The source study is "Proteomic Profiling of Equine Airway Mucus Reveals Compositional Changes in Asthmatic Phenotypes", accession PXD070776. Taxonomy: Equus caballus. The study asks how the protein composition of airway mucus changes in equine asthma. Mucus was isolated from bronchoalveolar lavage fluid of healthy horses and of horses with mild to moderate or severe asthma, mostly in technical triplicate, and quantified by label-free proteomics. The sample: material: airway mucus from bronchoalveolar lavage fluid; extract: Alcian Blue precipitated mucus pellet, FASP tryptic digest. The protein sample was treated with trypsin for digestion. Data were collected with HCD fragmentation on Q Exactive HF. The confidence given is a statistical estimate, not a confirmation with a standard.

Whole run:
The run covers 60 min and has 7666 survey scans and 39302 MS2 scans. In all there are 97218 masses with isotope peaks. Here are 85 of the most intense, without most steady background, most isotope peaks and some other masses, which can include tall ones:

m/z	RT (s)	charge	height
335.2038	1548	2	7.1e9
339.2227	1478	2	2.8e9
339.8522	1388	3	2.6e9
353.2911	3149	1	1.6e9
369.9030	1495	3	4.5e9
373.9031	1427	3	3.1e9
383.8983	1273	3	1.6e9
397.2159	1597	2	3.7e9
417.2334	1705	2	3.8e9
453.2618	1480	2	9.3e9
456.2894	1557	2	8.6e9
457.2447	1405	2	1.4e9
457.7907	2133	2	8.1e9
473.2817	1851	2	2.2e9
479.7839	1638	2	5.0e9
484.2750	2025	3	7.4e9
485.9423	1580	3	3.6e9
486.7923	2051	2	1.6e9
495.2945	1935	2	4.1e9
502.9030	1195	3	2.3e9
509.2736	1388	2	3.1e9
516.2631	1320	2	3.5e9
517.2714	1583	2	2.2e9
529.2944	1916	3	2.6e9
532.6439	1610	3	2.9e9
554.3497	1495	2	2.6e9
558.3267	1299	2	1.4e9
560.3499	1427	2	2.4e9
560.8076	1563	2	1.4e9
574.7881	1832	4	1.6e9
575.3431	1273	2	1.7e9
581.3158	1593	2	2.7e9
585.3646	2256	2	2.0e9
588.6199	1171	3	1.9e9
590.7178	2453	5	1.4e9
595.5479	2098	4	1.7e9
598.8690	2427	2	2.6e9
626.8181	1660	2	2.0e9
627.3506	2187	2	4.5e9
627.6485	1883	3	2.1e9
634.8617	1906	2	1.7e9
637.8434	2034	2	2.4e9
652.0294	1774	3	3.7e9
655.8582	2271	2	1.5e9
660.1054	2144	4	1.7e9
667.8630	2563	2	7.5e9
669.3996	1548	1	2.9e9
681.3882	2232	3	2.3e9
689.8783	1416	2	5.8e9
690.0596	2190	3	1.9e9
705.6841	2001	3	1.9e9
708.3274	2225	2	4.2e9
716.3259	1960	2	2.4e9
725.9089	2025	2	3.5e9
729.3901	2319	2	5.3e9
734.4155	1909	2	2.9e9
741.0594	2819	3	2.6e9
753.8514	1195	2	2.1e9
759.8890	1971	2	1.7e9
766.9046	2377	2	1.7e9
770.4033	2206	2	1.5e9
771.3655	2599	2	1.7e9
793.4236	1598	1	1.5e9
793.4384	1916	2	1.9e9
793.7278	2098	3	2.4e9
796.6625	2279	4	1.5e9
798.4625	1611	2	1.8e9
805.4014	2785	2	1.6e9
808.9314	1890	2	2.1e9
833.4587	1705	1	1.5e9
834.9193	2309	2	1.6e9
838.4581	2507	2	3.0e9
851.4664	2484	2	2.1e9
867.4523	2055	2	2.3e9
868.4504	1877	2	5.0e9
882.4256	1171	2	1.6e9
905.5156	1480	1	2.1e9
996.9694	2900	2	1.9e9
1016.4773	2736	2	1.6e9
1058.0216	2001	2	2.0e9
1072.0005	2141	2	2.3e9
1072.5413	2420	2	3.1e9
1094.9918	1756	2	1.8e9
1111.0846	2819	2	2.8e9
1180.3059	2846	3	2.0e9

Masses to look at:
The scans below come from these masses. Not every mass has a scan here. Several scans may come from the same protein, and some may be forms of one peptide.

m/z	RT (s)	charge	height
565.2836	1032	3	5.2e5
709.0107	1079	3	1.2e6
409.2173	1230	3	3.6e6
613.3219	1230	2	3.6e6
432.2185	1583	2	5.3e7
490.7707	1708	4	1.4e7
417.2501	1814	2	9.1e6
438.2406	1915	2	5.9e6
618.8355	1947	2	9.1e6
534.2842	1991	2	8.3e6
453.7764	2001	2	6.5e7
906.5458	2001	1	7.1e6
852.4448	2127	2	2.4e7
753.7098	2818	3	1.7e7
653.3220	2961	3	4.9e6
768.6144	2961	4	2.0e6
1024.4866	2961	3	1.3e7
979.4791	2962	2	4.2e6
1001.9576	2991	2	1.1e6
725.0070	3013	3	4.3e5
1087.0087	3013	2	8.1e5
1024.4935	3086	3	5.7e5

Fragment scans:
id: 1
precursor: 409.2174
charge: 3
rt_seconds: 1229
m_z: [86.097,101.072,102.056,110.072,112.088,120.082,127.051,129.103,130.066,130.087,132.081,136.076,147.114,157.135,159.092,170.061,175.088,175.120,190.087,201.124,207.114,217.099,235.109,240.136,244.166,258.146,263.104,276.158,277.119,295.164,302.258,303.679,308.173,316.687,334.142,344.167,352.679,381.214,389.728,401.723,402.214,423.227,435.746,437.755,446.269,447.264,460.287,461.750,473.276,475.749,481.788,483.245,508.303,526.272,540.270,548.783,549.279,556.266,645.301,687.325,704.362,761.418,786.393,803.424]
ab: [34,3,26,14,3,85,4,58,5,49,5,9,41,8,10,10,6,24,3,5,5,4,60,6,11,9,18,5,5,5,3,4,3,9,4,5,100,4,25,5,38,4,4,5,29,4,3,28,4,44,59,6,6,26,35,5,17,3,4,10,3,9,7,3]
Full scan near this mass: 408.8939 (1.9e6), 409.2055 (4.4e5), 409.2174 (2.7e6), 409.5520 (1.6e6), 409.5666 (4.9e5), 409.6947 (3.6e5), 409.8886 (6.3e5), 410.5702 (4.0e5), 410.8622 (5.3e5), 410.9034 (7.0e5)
Peak labels: 352.679 is b5 2+, 120.082 is immonium F, 129.103 is y1-H2O, 130.087 is y1-NH3, 475.749 is b7 2+, 147.114 is y1, 402.214 is b6 2+, 540.270 is b8 2+, 526.272 is y8-H2O 2+, 102.056 is immonium E, 687.325 is b5-NH3, 258.146 is y2-H2O, 786.393 is b6-NH3, 276.158 is y2, 295.164 is b4 2+, 344.167 is b5-NH3 2+, 277.119 is int FE, 423.227 is y3, 803.424 is b6, 112.088 is immonium R-NH3
Best candidate: RRFEDVFEK [0.99]
Source protein: Glutathione synthetase (GSS, A0A9L0TCI5)

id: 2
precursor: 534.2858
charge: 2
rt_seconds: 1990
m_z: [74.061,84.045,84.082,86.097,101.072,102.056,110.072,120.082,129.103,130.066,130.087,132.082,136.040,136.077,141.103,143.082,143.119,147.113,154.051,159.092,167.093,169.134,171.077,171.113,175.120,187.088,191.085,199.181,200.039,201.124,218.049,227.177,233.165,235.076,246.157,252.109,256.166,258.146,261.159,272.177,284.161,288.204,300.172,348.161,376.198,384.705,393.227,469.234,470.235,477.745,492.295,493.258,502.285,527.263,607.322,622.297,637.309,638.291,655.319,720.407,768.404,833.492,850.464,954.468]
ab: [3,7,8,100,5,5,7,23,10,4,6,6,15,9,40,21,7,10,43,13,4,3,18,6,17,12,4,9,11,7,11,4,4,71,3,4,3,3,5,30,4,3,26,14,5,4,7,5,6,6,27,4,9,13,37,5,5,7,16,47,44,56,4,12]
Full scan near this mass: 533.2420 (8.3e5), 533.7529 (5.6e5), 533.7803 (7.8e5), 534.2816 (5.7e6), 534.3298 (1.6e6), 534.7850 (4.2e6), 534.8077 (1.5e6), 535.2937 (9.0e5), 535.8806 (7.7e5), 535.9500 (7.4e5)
Peak labels: 86.097 is immonium L/I, 235.076 is b2, 833.492 is y7, 720.407 is y6, 607.322 is y5, 492.295 is y4, 120.082 is immonium F, 171.077 is b2-CH4SO, 175.120 is y1, 348.161 is b3, 199.181 is int II-CO, 502.285 is precursor-CH4SO 2+, 393.227 is y3, 376.198 is y3-NH3, 284.161 is b3-CH4SO, 227.177 is int II, 246.157 is y2
Best candidate: SM(ox)IIDVFAR [0.99]
Source protein: S100 calcium binding protein P (S100P, F6Z563)

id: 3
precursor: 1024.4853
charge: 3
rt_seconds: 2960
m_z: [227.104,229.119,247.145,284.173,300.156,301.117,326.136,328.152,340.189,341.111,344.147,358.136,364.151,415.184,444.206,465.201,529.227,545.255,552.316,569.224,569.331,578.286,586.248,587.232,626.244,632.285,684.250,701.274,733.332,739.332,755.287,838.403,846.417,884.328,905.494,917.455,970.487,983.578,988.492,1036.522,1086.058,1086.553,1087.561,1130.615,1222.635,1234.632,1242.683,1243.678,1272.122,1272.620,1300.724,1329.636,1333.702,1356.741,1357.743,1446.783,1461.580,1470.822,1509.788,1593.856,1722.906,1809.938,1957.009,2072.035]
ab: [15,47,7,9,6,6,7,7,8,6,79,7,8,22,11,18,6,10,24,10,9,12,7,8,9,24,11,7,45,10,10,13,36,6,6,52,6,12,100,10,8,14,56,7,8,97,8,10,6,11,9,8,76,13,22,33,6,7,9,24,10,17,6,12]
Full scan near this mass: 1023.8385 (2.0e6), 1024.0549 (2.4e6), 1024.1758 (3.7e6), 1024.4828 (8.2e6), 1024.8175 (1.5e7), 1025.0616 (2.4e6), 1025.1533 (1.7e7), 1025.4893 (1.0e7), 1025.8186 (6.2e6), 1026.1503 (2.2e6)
Peak labels: 988.492 is y9, 1234.632 is y11, 344.147 is b3, 1333.702 is y12, 1087.561 is y10, 917.455 is y8, 229.119 is b2, 733.332 is y6, 846.417 is y7, 1446.783 is y13, 1593.856 is y14, 632.285 is y5, 415.184 is b4, 1809.938 is y16, 1086.553 is y19 2+ 13C, 2072.035 is y18, 684.250 is b7-NH3, 1272.620 is y23 2+ 13C, 444.206 is y3, 545.255 is y4, 569.224 is b6-NH3, 1722.906 is y15, 755.287 is b8-NH3, 1036.522 is y18 2+, 284.173 is y2, 1086.058 is y19 2+, 364.151 is int FSE, 358.136 is int DANG, 586.248 is b6, 247.145 is int VF, 326.136 is b3-H2O, 701.274 is b7, 970.487 is y9-H2O, 300.156 is int LDA, 1461.580 is b14-NH3, 529.227 is b5, 1957.009 is y17, 301.117 is int DAN, 884.328 is b9-NH3, 1272.122 is y23 2+
Best candidate: DLDANGDAEVDFSEFIVFVAALTSTC(cam)HK [0.99]
Source protein: S100 calcium binding protein P (S100P, F6Z563)

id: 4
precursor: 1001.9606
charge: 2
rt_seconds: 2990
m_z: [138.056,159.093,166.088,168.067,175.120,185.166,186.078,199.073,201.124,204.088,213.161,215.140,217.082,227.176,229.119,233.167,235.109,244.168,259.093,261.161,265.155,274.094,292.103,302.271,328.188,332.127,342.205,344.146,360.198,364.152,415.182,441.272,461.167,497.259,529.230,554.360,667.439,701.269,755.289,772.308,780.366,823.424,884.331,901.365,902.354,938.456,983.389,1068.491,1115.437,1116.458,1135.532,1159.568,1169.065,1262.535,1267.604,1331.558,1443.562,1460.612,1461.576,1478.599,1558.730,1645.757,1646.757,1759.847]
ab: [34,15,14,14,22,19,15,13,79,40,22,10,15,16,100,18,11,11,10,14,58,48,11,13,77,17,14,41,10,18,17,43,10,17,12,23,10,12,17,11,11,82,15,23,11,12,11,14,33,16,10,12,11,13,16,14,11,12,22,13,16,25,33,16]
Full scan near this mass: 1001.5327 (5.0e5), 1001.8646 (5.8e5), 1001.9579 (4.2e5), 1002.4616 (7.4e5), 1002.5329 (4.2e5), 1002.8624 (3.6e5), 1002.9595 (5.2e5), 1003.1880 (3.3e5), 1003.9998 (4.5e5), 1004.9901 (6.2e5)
Relative to scan 3, the neutral mass is about 1068.53 Da lighter. The peaks in common include scan 3's b2, b3, b4, b5 and b7.
Peak labels: 229.119 is b2, 201.124 is a2, 265.155 is y2, 344.146 is b3, 1115.437 is b11, 901.365 is b9, 1461.576 is b14-NH3, 364.152 is int FSE, 415.182 is b4, 755.289 is b8-NH3, 884.331 is b9-NH3, 166.088 is y1, 1331.558 is b13-H2O, 1478.599 is b14, 1262.535 is b12, 701.269 is b7, 529.230 is b5, 772.308 is b8, 983.389 is b10-NH3
Best candidate: DLDANGDAEVDFSEFIVF [0.99]
Source protein: S100 calcium binding protein P (S100P, F6Z563)

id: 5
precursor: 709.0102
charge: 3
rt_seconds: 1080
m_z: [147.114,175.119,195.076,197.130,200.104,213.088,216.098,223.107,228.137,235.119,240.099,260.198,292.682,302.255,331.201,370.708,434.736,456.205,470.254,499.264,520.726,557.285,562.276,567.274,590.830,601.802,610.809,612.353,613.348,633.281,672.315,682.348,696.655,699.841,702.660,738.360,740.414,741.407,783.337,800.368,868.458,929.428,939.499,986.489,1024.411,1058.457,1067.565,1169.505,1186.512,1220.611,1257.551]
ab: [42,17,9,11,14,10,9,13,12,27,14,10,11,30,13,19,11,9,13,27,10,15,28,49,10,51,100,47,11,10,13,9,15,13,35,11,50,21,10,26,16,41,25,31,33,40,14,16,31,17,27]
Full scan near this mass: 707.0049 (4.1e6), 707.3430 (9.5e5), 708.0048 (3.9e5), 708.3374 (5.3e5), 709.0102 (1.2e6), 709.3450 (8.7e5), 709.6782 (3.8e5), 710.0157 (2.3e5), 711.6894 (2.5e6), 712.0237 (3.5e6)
Peak labels: 740.414 is b6, 612.353 is b5, 147.114 is y1, 929.428 is y7, 1058.457 is y8, 1186.512 is y9, 1257.551 is y10, 499.264 is b4, 800.368 is y6, 939.499 is b8, 370.708 is b6 2+, 868.458 is b7, 1169.505 is y9-NH3, 557.285 is y4, 200.104 is int QA, 1067.565 is b9, 470.254 is b8 2+, 672.315 is y5, 434.736 is b7 2+, 260.198 is y2, 783.337 is y6-NH3, 520.726 is y8-H2O 2+, 456.205 is y7-H2O 2+
Best candidate: VRDQLQQAQEEQDC(cam)HLK [0.99]
Source protein: GRIP1 associated protein 1 (GRIPAP1, A0A9L0RZI5)

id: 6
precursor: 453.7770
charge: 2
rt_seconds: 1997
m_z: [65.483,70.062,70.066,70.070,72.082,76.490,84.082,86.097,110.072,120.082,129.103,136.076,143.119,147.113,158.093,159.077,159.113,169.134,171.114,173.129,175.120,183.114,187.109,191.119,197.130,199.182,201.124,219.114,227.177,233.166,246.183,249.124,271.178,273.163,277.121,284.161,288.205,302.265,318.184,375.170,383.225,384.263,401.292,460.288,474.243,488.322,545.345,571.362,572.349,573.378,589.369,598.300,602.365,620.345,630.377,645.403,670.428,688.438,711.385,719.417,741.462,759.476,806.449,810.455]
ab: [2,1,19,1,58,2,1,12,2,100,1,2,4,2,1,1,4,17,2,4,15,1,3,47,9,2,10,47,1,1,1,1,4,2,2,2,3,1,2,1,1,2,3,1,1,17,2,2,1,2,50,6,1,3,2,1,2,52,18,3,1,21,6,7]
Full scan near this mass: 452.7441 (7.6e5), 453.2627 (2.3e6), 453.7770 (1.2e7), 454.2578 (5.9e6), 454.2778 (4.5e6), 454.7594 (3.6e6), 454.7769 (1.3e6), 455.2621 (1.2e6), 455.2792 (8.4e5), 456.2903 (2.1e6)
Peak labels: 120.082 is immonium F, 589.369 is y5, 759.476 is y7, 488.322 is y4, 175.120 is y1, 86.097 is immonium L/I, 318.184 is b3, 571.362 is y5-H2O, 158.093 is y1-NH3, 741.462 is y7-H2O, 645.403 is b6, 233.166 is a2, 572.349 is y5-NH3
Best candidate: FLGTLLSR [0.95]
Source protein: Rho guanine nucleotide exchange factor 15 (ARHGEF15, A0A3Q2HWT6)

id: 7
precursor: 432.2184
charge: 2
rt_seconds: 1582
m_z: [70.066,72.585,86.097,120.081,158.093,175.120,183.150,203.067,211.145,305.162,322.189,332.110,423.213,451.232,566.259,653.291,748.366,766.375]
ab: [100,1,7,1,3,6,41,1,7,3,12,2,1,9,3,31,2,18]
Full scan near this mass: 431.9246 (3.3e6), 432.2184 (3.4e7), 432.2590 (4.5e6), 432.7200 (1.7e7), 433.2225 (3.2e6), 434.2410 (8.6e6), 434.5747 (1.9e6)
Peak labels: 70.066 is immonium P, 183.150 is a2, 653.291 is y5, 322.189 is y2, 211.145 is b2, 86.097 is immonium L/I, 175.120 is y1, 305.162 is y2-NH3, 158.093 is y1-NH3, 332.110 is int DES, 120.081 is immonium F, 423.213 is precursor-H2O 2+
Best candidate: LPDESFR [0.40]; or PLDESFR [0.10]
The order of two neighbouring residues is in doubt.
Source protein: Calcium-transporting ATPase (ATP2B2, F6WSM9), if the peptide is right

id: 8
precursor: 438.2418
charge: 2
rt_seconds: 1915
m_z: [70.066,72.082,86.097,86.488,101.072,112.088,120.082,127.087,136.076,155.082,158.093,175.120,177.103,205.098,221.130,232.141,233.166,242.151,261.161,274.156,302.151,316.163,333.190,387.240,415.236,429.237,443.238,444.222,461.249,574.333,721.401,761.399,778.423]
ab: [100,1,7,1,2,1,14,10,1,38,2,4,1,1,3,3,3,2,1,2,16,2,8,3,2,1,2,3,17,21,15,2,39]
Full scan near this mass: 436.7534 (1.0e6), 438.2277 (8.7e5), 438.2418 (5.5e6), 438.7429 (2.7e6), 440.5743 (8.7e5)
Peak labels: 70.066 is immonium P, 778.423 is y7, 155.082 is b2, 574.333 is y5, 461.249 is y4, 302.151 is b3, 721.401 is y6, 120.082 is immonium F, 127.087 is a2, 333.190 is y3, 86.097 is immonium L/I, 175.120 is y1, 233.166 is int FL-CO, 444.222 is y4-NH3, 387.240 is a4, 232.141 is y2, 443.238 is y4-H2O, 274.156 is a3, 415.236 is b4, 316.163 is y3-NH3, 158.093 is y1-NH3, 761.399 is y7-NH3, 101.072 is immonium Q, 242.151 is int LQ, 177.103 is int GF-CO, 261.161 is int FL, 112.088 is immonium R-NH3, 205.098 is int GF, 429.237 is precursor-H2O 2+
Best candidate: PGFLQTGR [0.99]
Source protein: S100 calcium binding protein P (S100P, F6Z563)

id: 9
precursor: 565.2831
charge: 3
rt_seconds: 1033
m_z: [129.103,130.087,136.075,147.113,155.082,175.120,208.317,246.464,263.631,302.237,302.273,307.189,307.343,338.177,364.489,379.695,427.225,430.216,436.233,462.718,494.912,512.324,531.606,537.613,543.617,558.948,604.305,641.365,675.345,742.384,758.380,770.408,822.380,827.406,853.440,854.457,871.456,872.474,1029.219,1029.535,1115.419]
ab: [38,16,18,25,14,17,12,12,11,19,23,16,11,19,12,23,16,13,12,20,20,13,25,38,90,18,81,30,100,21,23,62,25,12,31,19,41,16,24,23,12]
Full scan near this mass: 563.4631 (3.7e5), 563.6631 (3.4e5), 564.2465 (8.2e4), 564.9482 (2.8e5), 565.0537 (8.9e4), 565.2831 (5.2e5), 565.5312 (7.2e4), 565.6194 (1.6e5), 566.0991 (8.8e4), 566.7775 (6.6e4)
Peak labels: 675.345 is y6, 543.617 is precursor-CH4SO 3+, 604.305 is y5, 770.408 is b6, 871.456 is b7, 129.103 is y1-H2O, 853.440 is b7-H2O, 641.365 is b5, 822.380 is y7, 147.113 is y1, 758.380 is y7-CH4SO, 338.177 is y6 2+, 558.948 is precursor-H2O 3+, 130.087 is y1-NH3, 427.225 is b7-H2O 2+, 512.324 is b4, 436.233 is b7 2+
Best candidate: IRELEETM(ox)AGERDK as its M+1 isotope [0.99]
Source protein: Lamin-B2 (LMNB2, A0A3Q2HU54)

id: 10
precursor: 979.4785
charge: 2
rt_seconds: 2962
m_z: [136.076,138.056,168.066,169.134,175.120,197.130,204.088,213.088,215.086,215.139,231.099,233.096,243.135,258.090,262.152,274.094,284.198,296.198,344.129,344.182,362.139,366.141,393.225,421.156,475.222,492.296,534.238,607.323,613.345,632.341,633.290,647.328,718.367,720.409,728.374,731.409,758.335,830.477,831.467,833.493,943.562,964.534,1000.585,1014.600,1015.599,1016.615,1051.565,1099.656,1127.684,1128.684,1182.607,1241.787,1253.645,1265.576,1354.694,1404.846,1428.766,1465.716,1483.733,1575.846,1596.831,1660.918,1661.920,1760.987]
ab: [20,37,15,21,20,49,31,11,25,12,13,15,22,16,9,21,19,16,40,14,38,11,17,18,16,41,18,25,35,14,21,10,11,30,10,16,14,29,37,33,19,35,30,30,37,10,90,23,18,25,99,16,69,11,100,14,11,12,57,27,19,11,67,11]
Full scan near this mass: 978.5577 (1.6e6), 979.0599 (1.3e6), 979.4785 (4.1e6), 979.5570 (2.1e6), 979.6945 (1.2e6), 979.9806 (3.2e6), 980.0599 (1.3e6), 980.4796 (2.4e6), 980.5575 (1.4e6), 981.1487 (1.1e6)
Against scan 2, the neutral mass is about 890.39 Da heavier. The peaks in common include scan 2's y1, y3, y4, y5, y6 and y7.
Peak labels: 1354.694 is y12, 1182.607 is y10, 1051.565 is y9, 1253.645 is y11, 1483.733 is y13, 492.296 is y4, 344.129 is b3-H2O, 362.139 is b3, 964.534 is y8, 833.493 is y7, 720.409 is y6, 215.086 is b2-H2O, 607.323 is y5, 243.135 is int EL, 175.120 is y1, 1596.831 is y14, 421.156 is int AMSM, 393.225 is y3, 475.222 is b4, 233.096 is b2, 344.182 is int TEL, 231.099 is int TE, 215.139 is int EL-CO, 1465.716 is y13-H2O, 213.088 is int TE-H2O
Best candidate: MTELETAMSMIIDVFAR [0.99]
Source protein: S100 calcium binding protein P (S100P, F6Z563)

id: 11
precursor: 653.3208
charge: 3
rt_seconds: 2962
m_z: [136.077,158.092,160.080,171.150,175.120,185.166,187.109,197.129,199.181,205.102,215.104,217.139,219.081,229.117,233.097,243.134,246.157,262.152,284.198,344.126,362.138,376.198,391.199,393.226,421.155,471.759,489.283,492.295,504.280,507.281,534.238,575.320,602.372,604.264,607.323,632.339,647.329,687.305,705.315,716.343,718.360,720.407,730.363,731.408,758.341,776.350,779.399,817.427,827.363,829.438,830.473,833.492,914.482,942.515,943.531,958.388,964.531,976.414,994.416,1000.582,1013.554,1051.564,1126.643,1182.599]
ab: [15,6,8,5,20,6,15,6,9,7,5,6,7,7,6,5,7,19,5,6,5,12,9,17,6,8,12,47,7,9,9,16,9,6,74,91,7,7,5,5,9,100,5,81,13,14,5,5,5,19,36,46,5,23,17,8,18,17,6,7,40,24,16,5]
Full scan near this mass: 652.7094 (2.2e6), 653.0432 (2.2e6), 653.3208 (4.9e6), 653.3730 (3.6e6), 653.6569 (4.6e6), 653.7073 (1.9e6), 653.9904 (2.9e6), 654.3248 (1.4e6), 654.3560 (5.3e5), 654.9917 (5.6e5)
Same neutral mass as scan 10, at another charge and at about the same time. The peaks in common include scan 10's y3, y4, y5, y6, y7, y8, y9 and y10.
Peak labels: 720.407 is y6, 607.323 is y5, 492.295 is y4, 833.492 is y7, 1051.564 is y9, 175.120 is y1, 964.531 is y8, 393.226 is y3, 976.414 is b9-H2O, 187.109 is int DV-CO, 776.350 is b7, 758.341 is b7-H2O, 376.198 is y3-NH3, 229.117 is int ID, 246.157 is y2, 205.102 is a2, 219.081 is int MS, 687.305 is b6-H2O, 344.126 is b3-H2O, 233.097 is b2, 158.092 is y1-NH3, 994.416 is b9, 604.264 is b5, 1182.599 is y10, 215.104 is int DV, 243.134 is int EL, 705.315 is b6, 362.138 is b3
Best candidate: MTELETAMSMIIDVFAR [0.99]
Source protein: S100 calcium binding protein P (S100P, F6Z563)

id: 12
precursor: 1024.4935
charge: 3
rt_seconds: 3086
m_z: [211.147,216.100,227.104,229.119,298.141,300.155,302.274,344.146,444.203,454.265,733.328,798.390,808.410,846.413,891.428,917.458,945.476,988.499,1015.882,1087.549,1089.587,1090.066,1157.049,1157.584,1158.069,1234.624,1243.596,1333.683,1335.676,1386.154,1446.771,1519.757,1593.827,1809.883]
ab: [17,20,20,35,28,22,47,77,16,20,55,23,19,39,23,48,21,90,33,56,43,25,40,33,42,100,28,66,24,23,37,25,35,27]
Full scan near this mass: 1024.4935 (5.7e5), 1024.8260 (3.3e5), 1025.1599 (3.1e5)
The same precursor as scan 3, but 2 min later. Recurring here: that scan's y7, y8, y9, y10, y11, y12, y13 and y14.
Peak labels: 1234.624 is y11, 988.499 is y9, 344.146 is b3, 1333.683 is y12, 1087.549 is y10, 733.328 is y6, 917.458 is y8, 846.413 is y7, 1446.771 is y13, 229.119 is b2, 1593.827 is y14, 1243.596 is y22 2+, 300.155 is int LDA, 444.203 is y3
Best candidate: DLDANGDAEVDFSEFIVFVAALTSTC(cam)HK [0.90]
Source protein: S100 calcium binding protein P (S100P, F6Z563)

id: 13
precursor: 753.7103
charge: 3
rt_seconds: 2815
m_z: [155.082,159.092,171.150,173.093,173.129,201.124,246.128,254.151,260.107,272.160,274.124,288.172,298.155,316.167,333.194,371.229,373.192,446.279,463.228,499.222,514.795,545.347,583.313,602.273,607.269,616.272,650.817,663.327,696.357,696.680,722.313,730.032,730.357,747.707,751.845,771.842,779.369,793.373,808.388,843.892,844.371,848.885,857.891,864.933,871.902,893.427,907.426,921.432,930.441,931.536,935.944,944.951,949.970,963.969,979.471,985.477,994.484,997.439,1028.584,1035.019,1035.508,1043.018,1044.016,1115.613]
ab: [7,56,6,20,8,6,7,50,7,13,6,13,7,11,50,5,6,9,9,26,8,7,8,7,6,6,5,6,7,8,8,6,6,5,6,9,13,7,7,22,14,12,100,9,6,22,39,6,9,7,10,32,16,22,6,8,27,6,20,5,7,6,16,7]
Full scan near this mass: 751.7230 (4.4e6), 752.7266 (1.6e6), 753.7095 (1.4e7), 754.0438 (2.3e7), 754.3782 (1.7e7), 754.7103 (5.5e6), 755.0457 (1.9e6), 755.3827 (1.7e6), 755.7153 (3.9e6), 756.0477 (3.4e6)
Peak labels: none
Best candidate: unassigned

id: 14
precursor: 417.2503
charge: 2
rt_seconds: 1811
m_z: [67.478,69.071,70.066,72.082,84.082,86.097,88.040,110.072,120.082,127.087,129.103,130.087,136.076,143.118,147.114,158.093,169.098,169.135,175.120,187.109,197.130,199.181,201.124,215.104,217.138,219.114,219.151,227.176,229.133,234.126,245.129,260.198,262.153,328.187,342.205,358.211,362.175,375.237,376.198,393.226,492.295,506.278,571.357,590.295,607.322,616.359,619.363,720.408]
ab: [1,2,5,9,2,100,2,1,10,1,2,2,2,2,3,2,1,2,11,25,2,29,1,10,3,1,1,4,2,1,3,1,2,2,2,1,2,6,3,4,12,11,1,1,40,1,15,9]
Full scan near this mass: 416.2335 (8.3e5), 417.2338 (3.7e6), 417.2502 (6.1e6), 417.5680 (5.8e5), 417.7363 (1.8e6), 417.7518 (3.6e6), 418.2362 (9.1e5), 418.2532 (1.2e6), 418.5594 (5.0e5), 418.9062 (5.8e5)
Against scan 11, this peptide measures about 1124.45 Da lighter. Shared peaks include that scan's y1, y3, y4, y5 and y6.
Peak labels: 86.097 is immonium L/I, 607.322 is y5, 199.181 is a2, 187.109 is int DV-CO, 492.295 is y4, 175.120 is y1, 215.104 is int DV, 120.082 is immonium F, 720.408 is y6, 72.082 is immonium V, 227.176 is b2, 393.226 is y3, 376.198 is y3-NH3, 229.133 is y2-NH3, 362.175 is int DVF, 342.205 is b3, 328.187 is int IDV, 158.093 is y1-NH3, 88.040 is immonium D, 590.295 is y5-NH3, 219.114 is int FA
Best candidate: IIDVFAR [0.98]
Source protein: S100 calcium binding protein P (S100P, F6Z563)

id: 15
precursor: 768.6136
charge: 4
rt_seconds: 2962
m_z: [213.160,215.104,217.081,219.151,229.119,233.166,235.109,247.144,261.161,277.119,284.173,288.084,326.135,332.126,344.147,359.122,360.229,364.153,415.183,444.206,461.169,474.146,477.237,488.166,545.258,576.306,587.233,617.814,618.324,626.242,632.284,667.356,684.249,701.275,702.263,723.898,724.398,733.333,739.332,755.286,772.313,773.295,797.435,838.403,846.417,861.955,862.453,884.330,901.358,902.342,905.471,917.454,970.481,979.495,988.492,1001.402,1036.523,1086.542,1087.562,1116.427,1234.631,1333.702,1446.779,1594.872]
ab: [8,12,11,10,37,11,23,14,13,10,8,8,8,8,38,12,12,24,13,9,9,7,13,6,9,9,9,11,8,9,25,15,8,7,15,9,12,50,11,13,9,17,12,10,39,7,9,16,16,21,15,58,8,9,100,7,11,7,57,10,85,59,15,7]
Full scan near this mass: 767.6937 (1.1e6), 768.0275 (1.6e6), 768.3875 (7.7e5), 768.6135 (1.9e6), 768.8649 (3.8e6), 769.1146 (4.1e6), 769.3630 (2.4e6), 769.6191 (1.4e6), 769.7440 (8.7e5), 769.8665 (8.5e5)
Same neutral mass as scan 3, at another charge and at about the same time. Shared peaks include scan 3's y7, y8, y9, y10, y11, y12, y13 and y18 2+.
Peak labels: 988.492 is y9, 1234.631 is y11, 1333.702 is y12, 917.454 is y8, 1087.562 is y10, 733.333 is y6, 846.417 is y7, 344.147 is b3, 229.119 is b2, 632.284 is y5, 364.153 is int FSE, 235.109 is int FS, 884.330 is b9-NH3, 901.358 is b9, 1446.779 is y13, 667.356 is y12 2+, 905.471 is y16 2+, 247.144 is int VF, 477.237 is int SEFI, 755.286 is b8-NH3, 415.183 is b4, 261.161 is int FI, 215.104 is int VD, 724.398 is y13 2+ 13C, 360.229 is int FIV, 797.435 is y14 2+, 1036.523 is y18 2+, 233.166 is int FI-CO, 217.081 is int SE, 617.814 is y11 2+, 277.119 is int EF, 219.151 is int VF-CO, 444.206 is y3, 772.313 is b8, 862.453 is y15 2+ 13C, 545.258 is y4, 723.898 is y13 2+, 213.160 is int IV, 284.173 is y2, 970.481 is y9-H2O, 684.249 is b7-NH3, 326.135 is b3-H2O, 861.955 is y15 2+, 701.275 is b7
Best candidate: DLDANGDAEVDFSEFIVFVAALTSTC(cam)HK [0.90]
Source protein: S100 calcium binding protein P (S100P, F6Z563)

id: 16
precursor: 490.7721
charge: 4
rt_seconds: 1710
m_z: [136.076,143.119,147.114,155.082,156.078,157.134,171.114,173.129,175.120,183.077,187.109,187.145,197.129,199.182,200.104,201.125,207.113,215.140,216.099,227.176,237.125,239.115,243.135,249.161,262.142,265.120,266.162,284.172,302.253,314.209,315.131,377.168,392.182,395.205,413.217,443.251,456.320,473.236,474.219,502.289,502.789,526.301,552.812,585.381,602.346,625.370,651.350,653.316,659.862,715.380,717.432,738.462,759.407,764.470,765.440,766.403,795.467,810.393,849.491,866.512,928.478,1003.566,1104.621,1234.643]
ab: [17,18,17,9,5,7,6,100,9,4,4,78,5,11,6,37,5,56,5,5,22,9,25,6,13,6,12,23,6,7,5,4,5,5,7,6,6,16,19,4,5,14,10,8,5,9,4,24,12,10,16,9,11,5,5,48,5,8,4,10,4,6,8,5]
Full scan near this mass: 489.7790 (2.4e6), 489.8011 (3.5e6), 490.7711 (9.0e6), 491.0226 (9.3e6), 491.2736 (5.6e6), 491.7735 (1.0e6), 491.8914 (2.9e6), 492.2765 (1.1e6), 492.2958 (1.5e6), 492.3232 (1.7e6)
Peak labels: none
Best candidate: no confident match

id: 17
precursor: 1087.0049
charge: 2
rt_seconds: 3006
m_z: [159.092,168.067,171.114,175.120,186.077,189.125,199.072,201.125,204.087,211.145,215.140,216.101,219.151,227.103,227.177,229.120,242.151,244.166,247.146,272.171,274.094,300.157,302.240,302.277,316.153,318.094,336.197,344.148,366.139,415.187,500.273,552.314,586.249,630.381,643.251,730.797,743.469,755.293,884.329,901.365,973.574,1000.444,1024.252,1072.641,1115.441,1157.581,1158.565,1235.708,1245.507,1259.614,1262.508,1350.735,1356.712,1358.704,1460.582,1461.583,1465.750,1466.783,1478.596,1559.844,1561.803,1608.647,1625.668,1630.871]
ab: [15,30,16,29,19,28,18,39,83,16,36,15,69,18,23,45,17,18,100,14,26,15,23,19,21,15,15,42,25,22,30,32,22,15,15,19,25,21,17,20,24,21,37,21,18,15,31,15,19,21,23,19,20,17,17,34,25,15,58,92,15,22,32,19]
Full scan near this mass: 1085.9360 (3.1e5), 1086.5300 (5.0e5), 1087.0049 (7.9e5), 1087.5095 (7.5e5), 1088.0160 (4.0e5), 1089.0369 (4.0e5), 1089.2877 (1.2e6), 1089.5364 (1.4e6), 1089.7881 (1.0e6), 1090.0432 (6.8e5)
Relative to scan 4, this peptide measures about 170.09 Da heavier. Recurring here: scan 4's b2, b3, b4, b9, b11, b12 and b14.
Peak labels: 1478.596 is b14, 229.120 is b2, 344.148 is b3, 201.125 is a2, 1461.583 is b14-NH3, 1625.668 is b15, 189.125 is y2, 1262.508 is b12, 415.187 is b4, 1608.647 is b15-NH3, 586.249 is b6, 1000.444 is b10, 755.293 is b8-NH3, 316.153 is a3, 901.365 is b9, 1245.507 is b12-NH3, 1115.441 is b11, 1460.582 is b14-H2O, 884.329 is b9-NH3, 171.114 is y2-H2O, 336.197 is y3, 300.157 is int LDA
Best candidate: DLDANGDAEVDFSEFIVFVA [0.99]
Source protein: S100 calcium binding protein P (S100P, F6Z563)

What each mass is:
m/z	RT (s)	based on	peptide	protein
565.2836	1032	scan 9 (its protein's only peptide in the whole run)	IRELEETM(ox)AGERDK as its M+1 isotope	LMNB2 (rests on one peptide)
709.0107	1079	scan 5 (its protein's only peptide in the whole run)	VRDQLQQAQEEQDC(cam)HLK	GRIPAP1 (rests on one peptide)
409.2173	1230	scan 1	RRFEDVFEK	GSS
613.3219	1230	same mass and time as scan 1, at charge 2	RRFEDVFEK	GSS
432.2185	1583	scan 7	LPDESFR (only a guess)	ATP2B2, if the peptide is right
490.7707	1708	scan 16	unassigned	-
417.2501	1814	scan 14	IIDVFAR	S100P
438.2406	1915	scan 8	PGFLQTGR	S100P
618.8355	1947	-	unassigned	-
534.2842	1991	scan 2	SM(ox)IIDVFAR	S100P
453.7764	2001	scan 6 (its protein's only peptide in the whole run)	FLGTLLSR	ARHGEF15 (rests on one peptide)
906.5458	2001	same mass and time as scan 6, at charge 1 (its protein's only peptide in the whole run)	FLGTLLSR	ARHGEF15 (rests on one peptide)
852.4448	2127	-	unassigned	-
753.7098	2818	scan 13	unassigned	-
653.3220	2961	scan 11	MTELETAMSMIIDVFAR	S100P
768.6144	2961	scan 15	DLDANGDAEVDFSEFIVFVAALTSTC(cam)HK	S100P
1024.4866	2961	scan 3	DLDANGDAEVDFSEFIVFVAALTSTC(cam)HK	S100P
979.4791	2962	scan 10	MTELETAMSMIIDVFAR	S100P
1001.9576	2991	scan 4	DLDANGDAEVDFSEFIVF	S100P
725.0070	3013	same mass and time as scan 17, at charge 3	DLDANGDAEVDFSEFIVFVA	S100P
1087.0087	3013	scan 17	DLDANGDAEVDFSEFIVFVA	S100P
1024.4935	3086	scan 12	DLDANGDAEVDFSEFIVFVAALTSTC(cam)HK	S100P

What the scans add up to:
- Scans 2, 3, 4, 8, 10, 11, 12, 14, 15 and 17: 7 peptides of S100 calcium binding protein P (S100P, F6Z563). These scans cover residues 37-53, 78-85 and 96-123 of its 131 residues.